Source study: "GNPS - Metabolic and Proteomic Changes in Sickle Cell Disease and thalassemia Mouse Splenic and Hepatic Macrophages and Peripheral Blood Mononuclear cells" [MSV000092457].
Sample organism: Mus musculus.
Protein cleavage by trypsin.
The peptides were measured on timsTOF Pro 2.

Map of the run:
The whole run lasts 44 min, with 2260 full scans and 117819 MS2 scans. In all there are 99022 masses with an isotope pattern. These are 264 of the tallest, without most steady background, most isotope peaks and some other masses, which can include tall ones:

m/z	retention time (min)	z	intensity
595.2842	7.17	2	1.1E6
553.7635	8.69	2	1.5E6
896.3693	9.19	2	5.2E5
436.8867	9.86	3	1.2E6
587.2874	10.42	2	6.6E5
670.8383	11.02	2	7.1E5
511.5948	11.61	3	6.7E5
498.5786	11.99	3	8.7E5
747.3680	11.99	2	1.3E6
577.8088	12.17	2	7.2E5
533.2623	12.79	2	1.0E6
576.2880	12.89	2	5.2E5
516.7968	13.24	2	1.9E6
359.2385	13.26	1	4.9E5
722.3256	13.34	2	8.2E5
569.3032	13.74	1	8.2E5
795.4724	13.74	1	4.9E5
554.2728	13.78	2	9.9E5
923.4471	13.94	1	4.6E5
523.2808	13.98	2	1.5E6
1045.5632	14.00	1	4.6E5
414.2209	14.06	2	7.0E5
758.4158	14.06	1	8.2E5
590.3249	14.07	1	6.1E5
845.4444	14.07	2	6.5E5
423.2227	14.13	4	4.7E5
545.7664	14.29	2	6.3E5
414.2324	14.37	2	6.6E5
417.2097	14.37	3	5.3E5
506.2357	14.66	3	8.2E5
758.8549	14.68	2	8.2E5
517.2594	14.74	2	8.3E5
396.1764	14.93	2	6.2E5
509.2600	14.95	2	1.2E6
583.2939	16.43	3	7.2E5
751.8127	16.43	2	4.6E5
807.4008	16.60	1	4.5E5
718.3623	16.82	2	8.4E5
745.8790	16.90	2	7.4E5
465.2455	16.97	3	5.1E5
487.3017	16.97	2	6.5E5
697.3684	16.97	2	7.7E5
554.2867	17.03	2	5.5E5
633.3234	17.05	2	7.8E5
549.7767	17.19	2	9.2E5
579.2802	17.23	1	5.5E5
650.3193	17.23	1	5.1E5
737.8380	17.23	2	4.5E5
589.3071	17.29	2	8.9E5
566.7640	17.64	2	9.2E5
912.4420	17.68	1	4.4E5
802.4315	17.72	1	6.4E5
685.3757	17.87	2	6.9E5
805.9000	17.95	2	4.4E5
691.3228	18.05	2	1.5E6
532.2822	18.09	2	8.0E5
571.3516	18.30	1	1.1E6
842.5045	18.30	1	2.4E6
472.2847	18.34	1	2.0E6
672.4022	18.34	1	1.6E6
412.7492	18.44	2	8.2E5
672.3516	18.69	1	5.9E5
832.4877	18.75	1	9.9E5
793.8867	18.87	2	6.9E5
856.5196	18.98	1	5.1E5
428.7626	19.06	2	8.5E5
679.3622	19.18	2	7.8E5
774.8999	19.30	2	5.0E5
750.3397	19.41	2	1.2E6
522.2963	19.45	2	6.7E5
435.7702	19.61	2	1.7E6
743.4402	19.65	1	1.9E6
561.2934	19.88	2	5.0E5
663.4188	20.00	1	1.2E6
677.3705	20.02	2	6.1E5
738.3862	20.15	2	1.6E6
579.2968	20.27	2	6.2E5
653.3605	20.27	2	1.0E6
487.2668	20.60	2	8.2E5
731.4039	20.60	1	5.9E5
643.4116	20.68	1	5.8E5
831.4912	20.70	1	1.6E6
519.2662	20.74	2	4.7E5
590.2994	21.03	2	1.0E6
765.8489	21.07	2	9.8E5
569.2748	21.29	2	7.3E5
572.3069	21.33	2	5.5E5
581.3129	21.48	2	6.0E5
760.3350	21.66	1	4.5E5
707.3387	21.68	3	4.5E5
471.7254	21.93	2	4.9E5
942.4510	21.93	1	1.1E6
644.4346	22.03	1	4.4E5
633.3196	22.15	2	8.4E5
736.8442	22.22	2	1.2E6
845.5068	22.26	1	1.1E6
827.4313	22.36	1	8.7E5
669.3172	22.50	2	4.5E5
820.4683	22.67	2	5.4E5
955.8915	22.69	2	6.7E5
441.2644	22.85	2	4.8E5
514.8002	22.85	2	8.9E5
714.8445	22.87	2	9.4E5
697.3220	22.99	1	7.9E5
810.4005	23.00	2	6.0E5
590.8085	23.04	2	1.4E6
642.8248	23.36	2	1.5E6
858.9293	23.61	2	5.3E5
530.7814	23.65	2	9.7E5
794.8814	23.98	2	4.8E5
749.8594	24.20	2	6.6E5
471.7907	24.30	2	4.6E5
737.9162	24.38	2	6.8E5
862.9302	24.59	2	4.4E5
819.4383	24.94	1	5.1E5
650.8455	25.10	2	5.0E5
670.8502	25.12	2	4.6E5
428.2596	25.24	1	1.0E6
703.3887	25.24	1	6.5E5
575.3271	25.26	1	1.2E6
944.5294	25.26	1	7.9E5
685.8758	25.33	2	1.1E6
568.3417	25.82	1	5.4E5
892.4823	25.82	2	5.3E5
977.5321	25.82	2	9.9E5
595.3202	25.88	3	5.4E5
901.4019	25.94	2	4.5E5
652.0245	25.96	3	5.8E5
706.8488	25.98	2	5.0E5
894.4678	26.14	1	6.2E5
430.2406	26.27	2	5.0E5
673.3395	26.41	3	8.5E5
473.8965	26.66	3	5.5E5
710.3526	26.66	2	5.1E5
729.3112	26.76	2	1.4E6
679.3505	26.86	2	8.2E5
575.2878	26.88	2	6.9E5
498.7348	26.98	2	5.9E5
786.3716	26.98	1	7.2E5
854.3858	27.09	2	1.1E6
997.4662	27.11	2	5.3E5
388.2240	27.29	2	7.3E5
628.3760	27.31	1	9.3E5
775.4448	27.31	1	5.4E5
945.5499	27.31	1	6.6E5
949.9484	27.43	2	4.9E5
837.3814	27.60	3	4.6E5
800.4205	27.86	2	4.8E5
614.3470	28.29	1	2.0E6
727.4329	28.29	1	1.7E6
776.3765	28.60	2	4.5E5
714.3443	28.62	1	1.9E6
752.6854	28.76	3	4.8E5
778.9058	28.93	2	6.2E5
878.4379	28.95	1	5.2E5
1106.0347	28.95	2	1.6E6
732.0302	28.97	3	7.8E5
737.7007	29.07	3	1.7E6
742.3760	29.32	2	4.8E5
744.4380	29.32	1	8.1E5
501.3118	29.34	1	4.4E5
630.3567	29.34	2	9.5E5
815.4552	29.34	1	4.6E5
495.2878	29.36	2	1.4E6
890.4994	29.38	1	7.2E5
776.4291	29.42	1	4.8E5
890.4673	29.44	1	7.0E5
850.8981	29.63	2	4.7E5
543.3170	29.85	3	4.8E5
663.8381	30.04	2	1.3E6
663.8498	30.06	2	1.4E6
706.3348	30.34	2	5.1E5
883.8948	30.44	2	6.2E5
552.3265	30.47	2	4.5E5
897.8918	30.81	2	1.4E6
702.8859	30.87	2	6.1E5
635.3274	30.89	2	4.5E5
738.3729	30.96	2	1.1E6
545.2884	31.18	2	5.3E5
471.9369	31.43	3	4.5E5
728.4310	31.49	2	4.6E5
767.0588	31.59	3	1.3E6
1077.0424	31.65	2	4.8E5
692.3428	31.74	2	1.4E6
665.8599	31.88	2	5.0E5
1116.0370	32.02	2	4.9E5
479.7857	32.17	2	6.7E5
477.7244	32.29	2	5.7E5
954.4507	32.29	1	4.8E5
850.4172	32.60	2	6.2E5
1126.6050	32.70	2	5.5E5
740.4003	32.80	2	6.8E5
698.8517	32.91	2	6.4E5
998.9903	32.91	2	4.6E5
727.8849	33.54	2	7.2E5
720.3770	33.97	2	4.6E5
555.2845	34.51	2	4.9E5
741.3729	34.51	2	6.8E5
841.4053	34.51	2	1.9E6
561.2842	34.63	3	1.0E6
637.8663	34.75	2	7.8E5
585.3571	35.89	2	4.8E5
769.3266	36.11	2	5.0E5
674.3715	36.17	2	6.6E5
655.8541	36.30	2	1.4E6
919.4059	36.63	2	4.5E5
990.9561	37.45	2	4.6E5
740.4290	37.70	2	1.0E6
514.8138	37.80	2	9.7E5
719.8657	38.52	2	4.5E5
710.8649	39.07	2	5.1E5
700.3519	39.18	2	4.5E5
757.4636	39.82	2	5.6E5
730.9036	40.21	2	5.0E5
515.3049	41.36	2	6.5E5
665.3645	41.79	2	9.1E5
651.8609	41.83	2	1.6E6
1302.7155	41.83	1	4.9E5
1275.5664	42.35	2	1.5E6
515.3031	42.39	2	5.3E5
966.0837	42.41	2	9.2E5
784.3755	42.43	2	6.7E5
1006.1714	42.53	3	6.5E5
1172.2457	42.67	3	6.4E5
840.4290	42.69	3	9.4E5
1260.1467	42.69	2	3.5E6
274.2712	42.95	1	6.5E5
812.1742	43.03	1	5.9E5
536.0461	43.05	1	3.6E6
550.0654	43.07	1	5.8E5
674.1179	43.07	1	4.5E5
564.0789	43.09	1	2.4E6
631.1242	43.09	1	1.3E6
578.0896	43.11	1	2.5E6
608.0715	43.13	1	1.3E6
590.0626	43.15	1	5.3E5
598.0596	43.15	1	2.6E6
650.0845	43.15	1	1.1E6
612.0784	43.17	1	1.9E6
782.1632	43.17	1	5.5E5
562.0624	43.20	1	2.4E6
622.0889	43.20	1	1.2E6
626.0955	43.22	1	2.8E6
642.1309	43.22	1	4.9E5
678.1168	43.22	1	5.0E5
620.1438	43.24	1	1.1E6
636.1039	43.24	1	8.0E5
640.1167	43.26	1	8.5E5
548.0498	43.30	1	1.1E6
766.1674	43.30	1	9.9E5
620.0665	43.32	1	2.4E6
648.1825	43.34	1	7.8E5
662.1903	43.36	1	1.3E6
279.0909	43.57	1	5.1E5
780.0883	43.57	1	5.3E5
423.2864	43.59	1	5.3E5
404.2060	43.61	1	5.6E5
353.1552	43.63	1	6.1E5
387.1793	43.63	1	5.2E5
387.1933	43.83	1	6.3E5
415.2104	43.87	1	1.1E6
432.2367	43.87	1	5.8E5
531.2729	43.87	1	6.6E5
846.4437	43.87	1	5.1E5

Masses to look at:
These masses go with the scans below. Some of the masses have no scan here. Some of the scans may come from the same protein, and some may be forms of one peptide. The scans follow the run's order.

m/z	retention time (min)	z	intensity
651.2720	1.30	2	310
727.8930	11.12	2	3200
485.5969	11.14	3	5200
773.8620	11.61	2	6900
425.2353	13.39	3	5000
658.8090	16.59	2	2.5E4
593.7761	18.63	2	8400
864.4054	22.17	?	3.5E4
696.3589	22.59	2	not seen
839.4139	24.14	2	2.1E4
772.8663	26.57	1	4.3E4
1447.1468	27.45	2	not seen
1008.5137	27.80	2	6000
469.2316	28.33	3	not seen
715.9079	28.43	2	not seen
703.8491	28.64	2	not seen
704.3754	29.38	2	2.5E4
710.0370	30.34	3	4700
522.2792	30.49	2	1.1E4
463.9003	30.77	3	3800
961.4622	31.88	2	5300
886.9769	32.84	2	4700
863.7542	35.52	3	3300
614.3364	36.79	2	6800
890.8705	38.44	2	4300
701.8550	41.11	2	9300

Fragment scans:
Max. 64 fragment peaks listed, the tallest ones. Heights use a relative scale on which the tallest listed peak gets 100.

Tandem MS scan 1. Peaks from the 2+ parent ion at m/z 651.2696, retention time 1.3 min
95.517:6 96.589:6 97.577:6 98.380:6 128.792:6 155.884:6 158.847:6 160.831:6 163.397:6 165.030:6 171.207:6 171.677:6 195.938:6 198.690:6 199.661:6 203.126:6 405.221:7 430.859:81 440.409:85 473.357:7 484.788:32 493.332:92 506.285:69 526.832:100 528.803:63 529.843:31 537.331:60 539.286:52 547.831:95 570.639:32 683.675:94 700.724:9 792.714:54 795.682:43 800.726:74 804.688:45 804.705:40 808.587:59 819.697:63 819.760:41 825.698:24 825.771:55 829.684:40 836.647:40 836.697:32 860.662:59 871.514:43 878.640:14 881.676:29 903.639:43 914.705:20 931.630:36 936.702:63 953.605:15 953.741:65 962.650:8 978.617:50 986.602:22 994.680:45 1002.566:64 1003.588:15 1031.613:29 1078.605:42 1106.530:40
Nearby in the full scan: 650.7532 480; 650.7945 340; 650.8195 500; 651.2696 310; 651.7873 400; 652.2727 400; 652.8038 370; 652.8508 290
Assignments: none made
Candidate peptides: no confident match

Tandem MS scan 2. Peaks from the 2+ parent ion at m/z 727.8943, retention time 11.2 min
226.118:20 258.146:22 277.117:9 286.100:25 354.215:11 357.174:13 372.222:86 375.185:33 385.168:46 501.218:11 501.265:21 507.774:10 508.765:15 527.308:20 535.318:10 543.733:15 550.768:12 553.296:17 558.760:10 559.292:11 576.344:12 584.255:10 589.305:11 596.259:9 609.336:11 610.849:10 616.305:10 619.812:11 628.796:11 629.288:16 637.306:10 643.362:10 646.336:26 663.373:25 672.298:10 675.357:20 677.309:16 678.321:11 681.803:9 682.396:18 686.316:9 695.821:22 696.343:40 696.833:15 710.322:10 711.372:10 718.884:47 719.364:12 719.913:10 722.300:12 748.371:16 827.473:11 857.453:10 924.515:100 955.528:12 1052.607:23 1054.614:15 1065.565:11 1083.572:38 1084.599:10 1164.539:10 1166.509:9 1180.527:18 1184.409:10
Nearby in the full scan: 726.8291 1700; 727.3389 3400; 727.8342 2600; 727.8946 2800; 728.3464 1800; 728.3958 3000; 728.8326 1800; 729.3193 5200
Assignments: 226.12 int. PQ, 258.15 y2-NH3, 286.10 b3-H2O, 354.22 y3-H2O, 372.22 y3, 385.17 b4-H2O, 501.27 y4, 553.30 int. PQVVE, 576.34 y10++, 610.85 y11-H2O++, 646.34 b12-NH3++, 663.37 y12++, 718.88 prec-H2O++, 827.47 y7, 924.52 y8, 1052.61 y9, 1065.57 b10-H2O, 1083.57 b10
Candidate peptides: {"ESSVKPQVVEPQK": "99%"}

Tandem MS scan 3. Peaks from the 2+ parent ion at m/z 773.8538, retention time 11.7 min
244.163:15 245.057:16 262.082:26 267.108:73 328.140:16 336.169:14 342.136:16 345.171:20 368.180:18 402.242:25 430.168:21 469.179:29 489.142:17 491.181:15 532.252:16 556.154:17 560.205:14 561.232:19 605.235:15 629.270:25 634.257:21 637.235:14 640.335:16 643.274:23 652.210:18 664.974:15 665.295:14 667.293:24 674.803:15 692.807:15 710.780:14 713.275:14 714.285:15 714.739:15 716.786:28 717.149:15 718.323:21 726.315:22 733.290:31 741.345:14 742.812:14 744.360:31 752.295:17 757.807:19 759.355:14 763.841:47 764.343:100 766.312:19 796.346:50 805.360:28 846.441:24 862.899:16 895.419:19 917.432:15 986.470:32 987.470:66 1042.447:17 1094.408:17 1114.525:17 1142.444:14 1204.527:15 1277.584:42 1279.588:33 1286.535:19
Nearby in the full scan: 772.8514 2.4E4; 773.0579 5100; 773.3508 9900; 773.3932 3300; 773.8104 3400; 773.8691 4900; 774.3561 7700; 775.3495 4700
Assignments: none made
Candidate peptides: unidentified

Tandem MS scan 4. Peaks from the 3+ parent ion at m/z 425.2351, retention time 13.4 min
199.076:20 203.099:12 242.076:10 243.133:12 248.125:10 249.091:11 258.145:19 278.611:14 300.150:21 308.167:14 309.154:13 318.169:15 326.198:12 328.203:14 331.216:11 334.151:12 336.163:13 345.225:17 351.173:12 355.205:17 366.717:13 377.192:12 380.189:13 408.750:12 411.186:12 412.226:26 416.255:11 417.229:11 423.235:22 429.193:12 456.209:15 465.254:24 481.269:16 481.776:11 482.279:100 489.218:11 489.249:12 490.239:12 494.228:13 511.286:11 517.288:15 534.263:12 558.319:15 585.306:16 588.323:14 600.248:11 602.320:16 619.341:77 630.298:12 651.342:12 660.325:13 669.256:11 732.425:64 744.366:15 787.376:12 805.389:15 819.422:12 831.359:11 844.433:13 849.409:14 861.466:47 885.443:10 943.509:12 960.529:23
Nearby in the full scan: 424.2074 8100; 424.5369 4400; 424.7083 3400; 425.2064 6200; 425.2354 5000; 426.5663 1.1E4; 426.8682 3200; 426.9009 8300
Assignments: 243.13 b2, 328.20 y3-NH3, 345.23 y3, 366.72 y6++, 482.28 y4, 602.32 y5-NH3, 619.34 y5, 732.43 y6, 844.43 y7-NH3, 861.47 y7, 943.51 y8-NH3, 960.53 y8
Candidate peptides: {"LEAVEIHHGIR": "99%"}

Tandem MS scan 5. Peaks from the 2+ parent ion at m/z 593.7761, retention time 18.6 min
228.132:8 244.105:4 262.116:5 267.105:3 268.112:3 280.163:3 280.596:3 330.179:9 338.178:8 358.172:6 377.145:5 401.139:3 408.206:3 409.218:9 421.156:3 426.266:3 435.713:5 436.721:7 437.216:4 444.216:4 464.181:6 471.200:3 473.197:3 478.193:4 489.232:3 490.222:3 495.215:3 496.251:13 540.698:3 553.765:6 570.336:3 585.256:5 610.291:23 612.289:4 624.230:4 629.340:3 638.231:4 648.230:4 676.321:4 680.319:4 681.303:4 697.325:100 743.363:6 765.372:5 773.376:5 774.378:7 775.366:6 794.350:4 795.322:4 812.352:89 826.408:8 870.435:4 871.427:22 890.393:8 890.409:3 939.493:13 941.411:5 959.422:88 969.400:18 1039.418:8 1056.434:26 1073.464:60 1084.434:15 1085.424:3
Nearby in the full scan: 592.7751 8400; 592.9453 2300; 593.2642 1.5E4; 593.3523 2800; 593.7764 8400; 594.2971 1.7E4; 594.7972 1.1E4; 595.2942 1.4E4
Assignments: 228.13 b2, 262.12 int. NF, 338.18 y2, 358.17 b3-NH3, 377.15 int. NFD, 409.22 y3, 471.20 y8-H2O++, 473.20 b4-NH3, 490.22 b4, 496.25 y4, 585.26 prec-NH3++, 610.29 y5, 697.33 y6, 794.35 y7-H2O, 795.32 y7-NH3, 812.35 y7, 941.41 y8-H2O, 959.42 y8, 1056.43 y9-NH3, 1073.46 y9
Candidate peptides: {"INFDSNSAYR": "99%"}

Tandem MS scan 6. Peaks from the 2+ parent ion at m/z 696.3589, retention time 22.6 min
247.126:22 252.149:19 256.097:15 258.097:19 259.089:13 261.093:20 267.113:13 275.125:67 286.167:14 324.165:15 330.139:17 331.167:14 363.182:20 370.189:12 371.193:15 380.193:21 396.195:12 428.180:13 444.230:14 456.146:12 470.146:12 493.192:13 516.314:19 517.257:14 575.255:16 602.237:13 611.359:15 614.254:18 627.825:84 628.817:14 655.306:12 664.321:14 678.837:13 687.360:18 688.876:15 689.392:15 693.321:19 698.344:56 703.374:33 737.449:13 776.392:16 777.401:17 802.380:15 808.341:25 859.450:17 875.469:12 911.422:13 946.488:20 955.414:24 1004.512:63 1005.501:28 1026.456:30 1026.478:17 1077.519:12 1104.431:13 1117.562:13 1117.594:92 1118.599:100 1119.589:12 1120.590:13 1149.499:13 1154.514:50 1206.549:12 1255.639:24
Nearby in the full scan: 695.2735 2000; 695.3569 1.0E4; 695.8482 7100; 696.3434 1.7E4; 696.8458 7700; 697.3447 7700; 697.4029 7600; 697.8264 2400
Assignments: 247.13 a2, 275.13 b2, 380.19 y6-NH3++, 516.31 y4, 517.26 b4, 627.83 y10++, 687.36 prec-H2O++, 776.39 y6, 875.47 y7, 1004.51 y8, 1117.59 y9, 1118.60 y9 isotope
Candidate peptides: {"HHLEVMEELVR": "99%"}

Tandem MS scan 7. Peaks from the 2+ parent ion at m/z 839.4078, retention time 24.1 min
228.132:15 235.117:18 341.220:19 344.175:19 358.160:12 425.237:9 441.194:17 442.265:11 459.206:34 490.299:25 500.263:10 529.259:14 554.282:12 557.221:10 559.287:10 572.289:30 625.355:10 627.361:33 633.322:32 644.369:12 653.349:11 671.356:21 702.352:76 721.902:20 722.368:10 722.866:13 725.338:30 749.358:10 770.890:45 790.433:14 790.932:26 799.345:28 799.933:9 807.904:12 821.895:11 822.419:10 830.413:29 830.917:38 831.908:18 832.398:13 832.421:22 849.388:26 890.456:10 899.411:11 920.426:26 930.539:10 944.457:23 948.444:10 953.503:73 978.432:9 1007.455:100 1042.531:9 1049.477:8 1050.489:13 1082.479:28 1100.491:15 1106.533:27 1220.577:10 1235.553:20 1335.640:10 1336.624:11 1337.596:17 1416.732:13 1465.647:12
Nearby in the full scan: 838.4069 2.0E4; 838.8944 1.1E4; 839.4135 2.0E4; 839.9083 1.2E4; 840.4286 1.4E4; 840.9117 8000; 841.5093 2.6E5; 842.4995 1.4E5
Assignments: 344.18 b3, 358.16 int. LED, 441.19 b4-H2O, 459.21 b4, 554.28 b5-H2O, 572.29 b5, 653.35 b6-H2O, 671.36 b6, 702.35 y6, 830.41 prec-H2O++, 830.92 prec-H2O++ isotope, 849.39 y7, 920.43 y8, 1007.46 y9, 1042.53 y10-CH4SO, 1106.53 y10
Candidate peptides: {"TLEDLVSAM[+15.9949]PQNSTR": "99%"}
Probable second peptide in the scan: NLLTGETEADPEM[+15.9949]IK (2+), giving 228.13 b2, 341.22 b3, 442.27 b4, 633.32 y5, 1049.48 y9

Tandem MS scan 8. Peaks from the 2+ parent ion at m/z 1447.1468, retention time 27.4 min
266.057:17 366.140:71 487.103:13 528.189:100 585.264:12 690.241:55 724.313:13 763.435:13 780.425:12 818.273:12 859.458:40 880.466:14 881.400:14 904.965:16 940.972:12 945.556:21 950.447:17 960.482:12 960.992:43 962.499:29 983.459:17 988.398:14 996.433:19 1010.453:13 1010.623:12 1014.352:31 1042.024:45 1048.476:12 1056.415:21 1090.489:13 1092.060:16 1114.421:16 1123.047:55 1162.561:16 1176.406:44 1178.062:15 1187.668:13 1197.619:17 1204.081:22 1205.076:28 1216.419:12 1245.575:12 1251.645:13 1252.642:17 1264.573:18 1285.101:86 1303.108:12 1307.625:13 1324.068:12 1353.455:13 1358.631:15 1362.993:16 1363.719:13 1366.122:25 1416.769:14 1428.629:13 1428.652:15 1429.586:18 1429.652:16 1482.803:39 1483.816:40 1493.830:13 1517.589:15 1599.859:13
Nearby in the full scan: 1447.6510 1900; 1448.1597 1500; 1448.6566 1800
Assignments: none made
Candidate peptides: unassigned

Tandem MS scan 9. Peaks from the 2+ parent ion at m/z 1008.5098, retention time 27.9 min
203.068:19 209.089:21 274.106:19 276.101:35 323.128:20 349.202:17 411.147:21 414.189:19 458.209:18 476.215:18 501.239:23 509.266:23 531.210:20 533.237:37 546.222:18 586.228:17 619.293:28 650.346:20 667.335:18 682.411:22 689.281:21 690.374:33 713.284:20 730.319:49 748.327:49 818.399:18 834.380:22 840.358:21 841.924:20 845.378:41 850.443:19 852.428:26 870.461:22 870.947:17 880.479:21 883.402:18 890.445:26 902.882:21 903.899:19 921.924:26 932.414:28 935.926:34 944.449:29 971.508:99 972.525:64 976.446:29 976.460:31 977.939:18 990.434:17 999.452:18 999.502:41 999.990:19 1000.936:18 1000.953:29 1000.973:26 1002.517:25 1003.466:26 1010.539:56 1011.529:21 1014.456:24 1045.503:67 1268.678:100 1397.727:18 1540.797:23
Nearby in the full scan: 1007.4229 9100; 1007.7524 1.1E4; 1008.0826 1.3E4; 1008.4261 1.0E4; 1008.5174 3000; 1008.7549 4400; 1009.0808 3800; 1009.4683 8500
Assignments: 276.10 b2, 458.21 b4-H2O, 476.22 b4, 533.24 b5, 730.32 b7-H2O, 748.33 b7, 845.38 b8, 870.95 y16++, 932.41 b9, 971.51 y8, 999.50 prec-H2O++, 999.99 prec-NH3++, 1045.50 b10, 1268.68 y11, 1540.80 y14
Candidate peptides: {"M[+15.9949]QSLGSQPSLPESEILQR": "90%"}

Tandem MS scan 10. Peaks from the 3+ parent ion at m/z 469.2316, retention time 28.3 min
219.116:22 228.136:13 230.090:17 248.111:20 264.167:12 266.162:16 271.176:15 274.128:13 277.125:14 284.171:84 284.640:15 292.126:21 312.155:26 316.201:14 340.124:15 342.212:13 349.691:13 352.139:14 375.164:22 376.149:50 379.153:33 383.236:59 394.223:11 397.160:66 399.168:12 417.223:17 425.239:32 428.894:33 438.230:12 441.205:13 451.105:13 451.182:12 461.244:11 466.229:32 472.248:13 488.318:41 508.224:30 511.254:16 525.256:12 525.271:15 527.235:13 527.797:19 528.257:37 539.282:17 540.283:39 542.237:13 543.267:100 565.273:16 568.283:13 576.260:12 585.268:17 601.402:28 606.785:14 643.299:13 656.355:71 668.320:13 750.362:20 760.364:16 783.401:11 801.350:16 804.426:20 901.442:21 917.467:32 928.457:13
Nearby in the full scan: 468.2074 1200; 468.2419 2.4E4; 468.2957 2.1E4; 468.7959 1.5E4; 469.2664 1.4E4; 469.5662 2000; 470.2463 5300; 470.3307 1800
Assignments: 219.12 a2, 266.16 y2-H2O, 284.17 y2, 312.16 b3-CH4SO, 376.15 b3, 383.24 y3, 425.24 b4-CH4SO, 525.26 y4-H2O, 539.28 b5-CH4SO, 543.27 y4, 585.27 b5-H2O, 656.36 y5, 750.36 b6, 917.47 y7
Candidate peptides: {"M[+15.9949]VEINFLC[+57.0215]VHK": "99%"}

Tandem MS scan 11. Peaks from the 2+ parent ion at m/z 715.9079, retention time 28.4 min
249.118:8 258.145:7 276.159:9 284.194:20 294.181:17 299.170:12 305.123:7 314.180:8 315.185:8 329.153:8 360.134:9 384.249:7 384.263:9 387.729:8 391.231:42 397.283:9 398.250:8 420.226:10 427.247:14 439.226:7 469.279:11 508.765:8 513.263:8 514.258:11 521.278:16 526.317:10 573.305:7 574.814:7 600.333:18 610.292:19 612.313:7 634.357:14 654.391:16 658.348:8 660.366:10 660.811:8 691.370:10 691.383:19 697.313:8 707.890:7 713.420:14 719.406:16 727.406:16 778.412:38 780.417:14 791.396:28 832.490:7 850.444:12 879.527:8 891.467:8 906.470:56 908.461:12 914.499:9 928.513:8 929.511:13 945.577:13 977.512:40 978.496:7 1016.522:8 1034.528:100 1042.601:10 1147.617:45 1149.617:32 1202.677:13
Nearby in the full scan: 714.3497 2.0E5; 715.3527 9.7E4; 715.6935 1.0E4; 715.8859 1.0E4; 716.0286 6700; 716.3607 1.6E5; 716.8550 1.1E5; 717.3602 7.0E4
Assignments: 258.15 int. SGL, 284.19 b3, 299.17 int. IGAG, 397.28 b4, 420.23 y3, 508.77 y11-H2O++, 521.28 y4, 634.36 y5, 691.38 y6, 778.41 y7, 906.47 y9, 977.51 y10, 1016.52 y11-H2O, 1034.53 y11, 1147.62 y12
Candidate peptides: {"IAVIGAGASGLTC[+57.0215]IK": "99%"}
Probable second peptide in the scan: KTQEILSQLPFK (2+), giving 294.18 y2, 391.23 y3, 600.33 b5, 713.42 b6, 719.41 y6, 832.49 y7, 928.51 b8, 945.58 y8, 1202.68 y10

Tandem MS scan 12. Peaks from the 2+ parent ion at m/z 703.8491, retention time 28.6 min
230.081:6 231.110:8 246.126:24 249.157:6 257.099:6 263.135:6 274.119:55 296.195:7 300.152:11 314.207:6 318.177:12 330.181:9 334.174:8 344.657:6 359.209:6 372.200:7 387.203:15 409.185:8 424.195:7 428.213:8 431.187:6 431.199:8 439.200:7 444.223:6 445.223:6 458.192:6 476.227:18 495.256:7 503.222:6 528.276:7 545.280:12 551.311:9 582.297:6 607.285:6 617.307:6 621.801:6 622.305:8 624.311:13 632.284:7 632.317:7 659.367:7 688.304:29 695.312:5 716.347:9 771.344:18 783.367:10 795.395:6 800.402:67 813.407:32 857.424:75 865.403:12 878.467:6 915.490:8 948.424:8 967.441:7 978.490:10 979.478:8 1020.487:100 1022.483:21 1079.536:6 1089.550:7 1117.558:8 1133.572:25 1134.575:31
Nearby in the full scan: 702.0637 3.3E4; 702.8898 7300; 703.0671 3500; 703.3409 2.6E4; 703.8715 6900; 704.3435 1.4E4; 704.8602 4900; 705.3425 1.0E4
Assignments: 246.13 a2, 274.12 b2, 334.17 int. IYG, 359.21 a3, 387.20 b3, 431.20 y3-NH3, 545.28 y4, 607.29 b5, 632.32 y5, 783.37 y7-NH3, 800.40 y7, 857.42 y8, 1020.49 y9, 1133.57 y10, 1134.58 y10 isotope
Candidate peptides: {"LC[+57.0215]IYGPASPSWR": "99%"}

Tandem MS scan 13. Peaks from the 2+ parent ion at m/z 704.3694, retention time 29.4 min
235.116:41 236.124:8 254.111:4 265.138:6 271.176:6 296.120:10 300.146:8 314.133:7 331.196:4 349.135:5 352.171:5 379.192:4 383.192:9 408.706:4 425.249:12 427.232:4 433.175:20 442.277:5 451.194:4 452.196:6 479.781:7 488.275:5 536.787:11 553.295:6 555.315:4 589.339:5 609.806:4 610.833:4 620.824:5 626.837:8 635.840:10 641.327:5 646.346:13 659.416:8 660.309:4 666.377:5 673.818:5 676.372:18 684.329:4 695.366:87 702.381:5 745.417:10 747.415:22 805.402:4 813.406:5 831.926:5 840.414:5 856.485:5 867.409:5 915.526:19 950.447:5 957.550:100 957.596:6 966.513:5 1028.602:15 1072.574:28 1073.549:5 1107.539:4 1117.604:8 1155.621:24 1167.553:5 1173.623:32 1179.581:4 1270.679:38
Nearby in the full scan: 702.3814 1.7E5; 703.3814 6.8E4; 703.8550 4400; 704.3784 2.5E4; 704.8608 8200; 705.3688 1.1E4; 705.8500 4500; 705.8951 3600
Assignments: 235.12 b2, 271.18 y2-NH3, 314.13 int. PTD, 425.25 y4-NH3, 433.18 b4-H2O, 442.28 y4, 451.19 b4, 536.79 y10++, 589.34 y5, 626.84 y12-H2O++, 635.84 y12++, 676.37 y6, 695.37 prec-H2O++, 747.42 y7, 957.55 y9, 1072.57 y10, 1155.62 y11-H2O, 1173.62 y11, 1270.68 y12
Candidate peptides: {"HPTDPLASFPGLR": "99%"}

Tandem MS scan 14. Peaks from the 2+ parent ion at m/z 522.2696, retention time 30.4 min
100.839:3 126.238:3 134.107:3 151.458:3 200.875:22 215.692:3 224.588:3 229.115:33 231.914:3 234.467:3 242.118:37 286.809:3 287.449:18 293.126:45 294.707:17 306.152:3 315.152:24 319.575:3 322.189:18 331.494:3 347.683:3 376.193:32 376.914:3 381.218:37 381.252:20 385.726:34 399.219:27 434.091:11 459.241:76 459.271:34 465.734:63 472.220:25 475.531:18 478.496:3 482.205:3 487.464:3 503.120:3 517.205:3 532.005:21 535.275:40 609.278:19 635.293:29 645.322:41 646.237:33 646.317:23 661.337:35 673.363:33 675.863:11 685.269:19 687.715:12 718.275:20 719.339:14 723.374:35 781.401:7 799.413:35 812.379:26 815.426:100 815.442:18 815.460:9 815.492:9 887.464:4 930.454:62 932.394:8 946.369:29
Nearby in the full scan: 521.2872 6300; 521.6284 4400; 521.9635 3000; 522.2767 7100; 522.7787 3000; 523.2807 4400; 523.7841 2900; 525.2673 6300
Assignments: 229.12 b2, 322.19 y2, 381.22 b4-H2O, 399.22 b4, 459.24 y3, 465.73 y7++, 645.32 y4, 815.43 y6, 930.45 y7
Candidate peptides: {"LDGLWHFR": "95%"}

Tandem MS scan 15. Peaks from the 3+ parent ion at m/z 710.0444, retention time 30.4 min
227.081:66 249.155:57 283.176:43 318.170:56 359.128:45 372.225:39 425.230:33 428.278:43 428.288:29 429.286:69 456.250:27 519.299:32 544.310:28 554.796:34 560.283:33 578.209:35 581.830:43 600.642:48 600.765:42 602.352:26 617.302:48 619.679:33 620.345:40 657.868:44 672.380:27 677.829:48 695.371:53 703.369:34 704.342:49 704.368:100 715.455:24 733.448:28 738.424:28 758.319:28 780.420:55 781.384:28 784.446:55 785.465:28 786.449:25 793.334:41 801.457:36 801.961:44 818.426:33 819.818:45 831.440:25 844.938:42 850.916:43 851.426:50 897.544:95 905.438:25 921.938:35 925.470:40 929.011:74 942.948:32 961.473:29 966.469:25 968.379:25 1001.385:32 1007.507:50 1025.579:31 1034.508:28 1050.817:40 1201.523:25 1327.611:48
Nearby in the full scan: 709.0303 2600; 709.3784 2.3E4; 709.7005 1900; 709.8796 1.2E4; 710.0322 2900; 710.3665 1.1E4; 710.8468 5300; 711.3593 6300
Assignments: 428.29 y4, 581.83 y10++, 619.68 y17+++, 704.37 prec-NH3+++, 784.45 y7, 801.46 y14++, 801.96 y14++ isotope, 850.92 b15++, 897.54 y8, 929.01 y17++, 966.47 b9, 1025.58 y9
Candidate peptides: {"C[+39.9949]KPSAPQTLHQILQDPALK": "40%"}

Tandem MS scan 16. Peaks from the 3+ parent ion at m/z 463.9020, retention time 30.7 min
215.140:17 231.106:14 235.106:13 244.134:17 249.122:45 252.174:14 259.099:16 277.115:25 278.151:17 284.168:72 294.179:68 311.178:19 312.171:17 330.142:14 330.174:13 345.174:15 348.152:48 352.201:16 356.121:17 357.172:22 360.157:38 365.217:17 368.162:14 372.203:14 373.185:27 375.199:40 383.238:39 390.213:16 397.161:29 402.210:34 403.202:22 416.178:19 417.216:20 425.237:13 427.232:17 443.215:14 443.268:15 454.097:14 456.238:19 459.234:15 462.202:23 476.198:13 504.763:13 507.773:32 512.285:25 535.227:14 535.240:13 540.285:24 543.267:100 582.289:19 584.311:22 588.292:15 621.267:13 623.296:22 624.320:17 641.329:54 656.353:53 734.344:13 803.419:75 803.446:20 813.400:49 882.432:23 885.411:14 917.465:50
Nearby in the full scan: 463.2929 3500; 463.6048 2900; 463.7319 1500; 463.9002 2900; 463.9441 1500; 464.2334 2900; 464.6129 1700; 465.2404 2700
Against scan 10, the neutral mass is about 15.99 Da lighter. Shared peaks include scan 10's y2, y3, y4, y5 and y7. Moved by the same mass: scan 10's b3 to 360.16.
Assignments: 284.17 y2, 357.17 int. EIN, 360.16 b3, 373.19 int. LC[+57.0215]V, 375.20 int. INF, 383.24 y3, 397.16 int. C[+57.0215]VH, 402.21 y6++, 459.23 y7++, 535.23 int. NFLC[+57.0215], 543.27 y4, 656.35 y5, 734.34 b6, 803.42 y6, 917.47 y7
Candidate peptides: {"MVEINFLC[+57.0215]VHK": "99%"}

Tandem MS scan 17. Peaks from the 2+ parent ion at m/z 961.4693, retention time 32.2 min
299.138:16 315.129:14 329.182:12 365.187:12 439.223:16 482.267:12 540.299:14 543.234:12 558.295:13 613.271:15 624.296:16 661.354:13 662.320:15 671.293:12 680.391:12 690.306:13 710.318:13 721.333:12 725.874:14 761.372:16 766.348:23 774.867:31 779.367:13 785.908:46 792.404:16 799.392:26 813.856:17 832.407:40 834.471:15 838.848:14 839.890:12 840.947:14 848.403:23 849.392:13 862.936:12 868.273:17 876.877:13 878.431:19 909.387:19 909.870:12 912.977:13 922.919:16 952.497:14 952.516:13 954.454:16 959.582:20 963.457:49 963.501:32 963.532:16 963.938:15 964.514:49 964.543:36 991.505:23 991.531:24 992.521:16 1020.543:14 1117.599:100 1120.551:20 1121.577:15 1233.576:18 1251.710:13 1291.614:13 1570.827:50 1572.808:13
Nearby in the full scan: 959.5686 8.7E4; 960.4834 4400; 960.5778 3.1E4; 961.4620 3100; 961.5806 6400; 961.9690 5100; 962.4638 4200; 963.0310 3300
Assignments: none made
Candidate peptides: unidentified

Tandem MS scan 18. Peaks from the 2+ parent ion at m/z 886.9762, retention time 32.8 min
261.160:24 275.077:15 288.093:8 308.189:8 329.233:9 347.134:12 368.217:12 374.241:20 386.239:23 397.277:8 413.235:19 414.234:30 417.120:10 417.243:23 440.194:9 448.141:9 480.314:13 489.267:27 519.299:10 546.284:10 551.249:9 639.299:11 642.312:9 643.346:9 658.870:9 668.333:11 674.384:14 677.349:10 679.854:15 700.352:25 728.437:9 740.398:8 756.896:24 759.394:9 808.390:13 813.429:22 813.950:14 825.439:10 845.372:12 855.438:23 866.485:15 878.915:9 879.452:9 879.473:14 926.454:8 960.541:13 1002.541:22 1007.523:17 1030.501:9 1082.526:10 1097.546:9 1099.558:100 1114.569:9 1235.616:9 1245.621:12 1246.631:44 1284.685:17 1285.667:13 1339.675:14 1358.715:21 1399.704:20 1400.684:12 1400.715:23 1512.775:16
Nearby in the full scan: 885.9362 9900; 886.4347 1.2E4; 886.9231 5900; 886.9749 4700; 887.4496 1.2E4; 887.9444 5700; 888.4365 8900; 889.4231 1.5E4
Assignments: 261.16 b2, 374.24 b3, 414.23 int. IN[+0.9840]GK, 417.24 y4, 489.27 b4, 546.28 b5, 674.38 b6, 700.35 y12++, 756.90 b13++, 813.43 y14++, 855.44 y7, 1082.53 y9-NH3, 1099.56 y9, 1284.69 y11, 1339.68 b11-NH3, 1399.70 y12, 1400.72 y12 isotope, 1512.78 b13
Candidate peptides: {"FLIN[+0.9840]GKPFYFQGVNK": "99%"}

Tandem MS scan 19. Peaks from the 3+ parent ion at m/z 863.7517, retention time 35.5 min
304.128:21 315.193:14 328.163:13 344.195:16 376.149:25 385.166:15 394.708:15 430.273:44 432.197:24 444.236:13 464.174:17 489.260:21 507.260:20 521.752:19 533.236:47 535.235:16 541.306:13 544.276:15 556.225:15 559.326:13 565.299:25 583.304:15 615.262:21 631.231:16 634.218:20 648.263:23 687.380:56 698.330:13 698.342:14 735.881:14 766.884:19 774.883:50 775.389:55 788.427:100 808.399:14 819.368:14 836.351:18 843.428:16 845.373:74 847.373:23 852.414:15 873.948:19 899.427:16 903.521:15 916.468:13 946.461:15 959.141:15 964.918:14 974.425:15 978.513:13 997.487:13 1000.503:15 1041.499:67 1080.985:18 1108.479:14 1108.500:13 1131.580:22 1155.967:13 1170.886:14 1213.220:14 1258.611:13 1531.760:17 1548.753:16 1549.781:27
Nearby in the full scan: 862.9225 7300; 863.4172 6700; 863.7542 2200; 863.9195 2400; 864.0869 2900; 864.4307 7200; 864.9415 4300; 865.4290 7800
Assignments: 344.20 y6++, 430.27 y4, 464.17 int. SFND, 533.24 int. PSSFN, 541.31 y5-H2O, 559.33 y5, 565.30 b6-H2O, 583.30 b6, 648.26 int. PSSFND, 687.38 y6, 698.33 b7, 774.88 y14++, 775.39 y14++ isotope, 788.43 y7, 845.37 b8, 946.46 y17++, 1041.50 b10, 1531.76 y14-NH3, 1548.75 y14
Candidate peptides: {"ESGPVLDM[+15.9949]PVPSSFNDITQEAALR": "90%"}

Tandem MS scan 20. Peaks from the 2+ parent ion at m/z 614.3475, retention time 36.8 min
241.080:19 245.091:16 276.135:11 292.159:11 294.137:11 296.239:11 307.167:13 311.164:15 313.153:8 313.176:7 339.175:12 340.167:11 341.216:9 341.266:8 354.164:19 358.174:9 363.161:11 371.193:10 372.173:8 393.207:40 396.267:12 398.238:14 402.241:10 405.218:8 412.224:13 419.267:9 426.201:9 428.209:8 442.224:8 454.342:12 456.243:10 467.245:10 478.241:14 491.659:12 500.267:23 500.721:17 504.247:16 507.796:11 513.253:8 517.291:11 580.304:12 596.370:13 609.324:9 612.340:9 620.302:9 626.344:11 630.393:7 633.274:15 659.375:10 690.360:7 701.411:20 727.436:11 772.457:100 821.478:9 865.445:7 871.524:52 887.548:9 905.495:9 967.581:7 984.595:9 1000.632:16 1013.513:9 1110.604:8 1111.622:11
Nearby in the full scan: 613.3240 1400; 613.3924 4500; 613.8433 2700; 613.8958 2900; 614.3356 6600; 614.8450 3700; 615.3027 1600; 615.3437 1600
Assignments: 371.19 int. LQE, 398.24 int. NLVA, 442.22 int. ALQE, 456.24 b4, 500.27 y4-NH3, 517.29 y4, 580.30 b6-H2O, 630.39 y5, 701.41 y6, 772.46 y7, 871.52 y8, 967.58 y9-NH3, 984.60 y9
Candidate peptides: {"ENLVAALQELK": "99%"}

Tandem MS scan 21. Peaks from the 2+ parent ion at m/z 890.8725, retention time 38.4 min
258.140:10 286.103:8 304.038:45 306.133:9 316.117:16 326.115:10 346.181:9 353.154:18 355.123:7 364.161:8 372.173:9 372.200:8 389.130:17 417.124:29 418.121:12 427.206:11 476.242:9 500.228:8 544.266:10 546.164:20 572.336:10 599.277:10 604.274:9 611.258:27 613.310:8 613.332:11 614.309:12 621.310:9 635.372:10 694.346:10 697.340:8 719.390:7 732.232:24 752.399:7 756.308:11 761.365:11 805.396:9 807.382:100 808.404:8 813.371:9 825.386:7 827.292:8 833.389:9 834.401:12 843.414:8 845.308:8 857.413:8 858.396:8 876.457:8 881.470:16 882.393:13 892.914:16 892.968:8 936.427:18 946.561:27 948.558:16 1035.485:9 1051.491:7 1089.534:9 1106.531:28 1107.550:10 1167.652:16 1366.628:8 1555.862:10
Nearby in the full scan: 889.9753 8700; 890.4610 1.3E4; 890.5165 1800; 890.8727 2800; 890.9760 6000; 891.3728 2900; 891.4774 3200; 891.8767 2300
Assignments: 304.04 b2, 372.17 int. LEE, 389.13 a3, 417.12 b3, 546.16 b4, 611.26 y4, 732.23 b6, 807.38 y6, 827.29 b7-H2O, 845.31 b7, 936.43 y7, 1106.53 y9
Candidate peptides: {"C[+39.9949]C[+57.0215]LEEGLEPVC[+57.0215]FER": "90%"}

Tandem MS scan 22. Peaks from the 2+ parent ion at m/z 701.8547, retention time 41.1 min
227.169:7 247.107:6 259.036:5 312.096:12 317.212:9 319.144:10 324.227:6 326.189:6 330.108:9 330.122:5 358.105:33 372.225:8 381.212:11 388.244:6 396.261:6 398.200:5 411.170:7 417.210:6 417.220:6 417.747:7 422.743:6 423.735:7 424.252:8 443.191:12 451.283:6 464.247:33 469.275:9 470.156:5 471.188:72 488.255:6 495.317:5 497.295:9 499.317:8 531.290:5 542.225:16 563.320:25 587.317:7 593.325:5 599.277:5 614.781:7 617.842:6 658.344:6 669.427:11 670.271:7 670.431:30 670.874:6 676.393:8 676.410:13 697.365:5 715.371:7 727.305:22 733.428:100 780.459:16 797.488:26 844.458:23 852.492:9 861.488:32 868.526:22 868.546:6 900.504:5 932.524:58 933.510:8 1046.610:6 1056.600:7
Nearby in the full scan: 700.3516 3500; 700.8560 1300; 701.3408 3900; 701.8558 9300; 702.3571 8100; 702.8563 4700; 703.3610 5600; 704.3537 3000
Assignments: 259.04 b2, 317.21 y3, 330.11 a3, 358.11 b3, 443.19 a4, 464.25 y4, 471.19 b4, 542.23 b5, 563.32 y5, 669.43 y7-CH4SO, 676.41 y6, 727.31 b7, 733.43 y7, 797.49 y8-CH4SO, 844.46 y8-NH3, 861.49 y8, 868.53 y9-CH4SO, 932.52 y9
Candidate peptides: {"C[+39.9949]DVIAQGIVM[+15.9949]AVK": "75%"}

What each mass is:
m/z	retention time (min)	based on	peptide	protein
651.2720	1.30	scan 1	unlabelled	-
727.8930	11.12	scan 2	ESSVKPQVVEPQK	Themis2
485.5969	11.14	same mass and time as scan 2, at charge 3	ESSVKPQVVEPQK	Themis2
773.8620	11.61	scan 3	unlabelled	-
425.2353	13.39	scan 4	LEAVEIHHGIR	Themis2
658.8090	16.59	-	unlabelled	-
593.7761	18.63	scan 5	INFDSNSAYR	Sucla2
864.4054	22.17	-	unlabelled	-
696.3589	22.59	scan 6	HHLEVMEELVR	Gusb
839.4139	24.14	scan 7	TLEDLVSAM[+15.9949]PQNSTR	Themis2
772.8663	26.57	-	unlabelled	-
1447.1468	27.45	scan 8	unlabelled	-
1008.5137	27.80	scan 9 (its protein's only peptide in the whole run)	M[+15.9949]QSLGSQPSLPESEILQR	Sp140 (rests on one peptide)
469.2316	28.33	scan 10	M[+15.9949]VEINFLC[+57.0215]VHK	Nmt1 (or a close relative)
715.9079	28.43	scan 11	IAVIGAGASGLTC[+57.0215]IK	Fmo5
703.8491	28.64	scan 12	LC[+57.0215]IYGPASPSWR	Themis2
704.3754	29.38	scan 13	HPTDPLASFPGLR	Themis2
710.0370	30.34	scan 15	C[+39.9949]KPSAPQTLHQILQDPALK (only a guess)	Themis2, if the peptide is right
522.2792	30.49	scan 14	LDGLWHFR	Gusb
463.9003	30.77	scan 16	MVEINFLC[+57.0215]VHK	Nmt1 (or a close relative)
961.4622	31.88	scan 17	unlabelled	-
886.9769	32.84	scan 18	FLIN[+0.9840]GKPFYFQGVNK	Gusb
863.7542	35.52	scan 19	ESGPVLDM[+15.9949]PVPSSFNDITQEAALR	Gusb
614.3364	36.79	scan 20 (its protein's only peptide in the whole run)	ENLVAALQELK	Tceanc2 (rests on one peptide)
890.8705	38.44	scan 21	C[+39.9949]C[+57.0215]LEEGLEPVC[+57.0215]FER	Fmo5
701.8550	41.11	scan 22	C[+39.9949]DVIAQGIVM[+15.9949]AVK (uncertain)	Sucla2, if the peptide is right

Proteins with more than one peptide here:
- Scans 2, 4, 7, 12 and 13: 5 peptides of Protein THEMIS2 (Themis2, Q91YX0). These scans cover residues 92-106, 132-142, 288-299, 465-477 and 573-585 of its 663 residues. Scan 15 may belong here too.
- Scans 6, 14, 18 and 19: 4 peptides of Beta-glucuronidase (Gusb, P12265). These scans cover residues 41-48, 70-93, 332-346 and 421-431 of its 648 residues.
- Scans 11 and 21: 2 peptides of Flavin-containing monooxygenase 5 (Fmo5, P97872). These scans cover residues 6-34 of its 533 residues.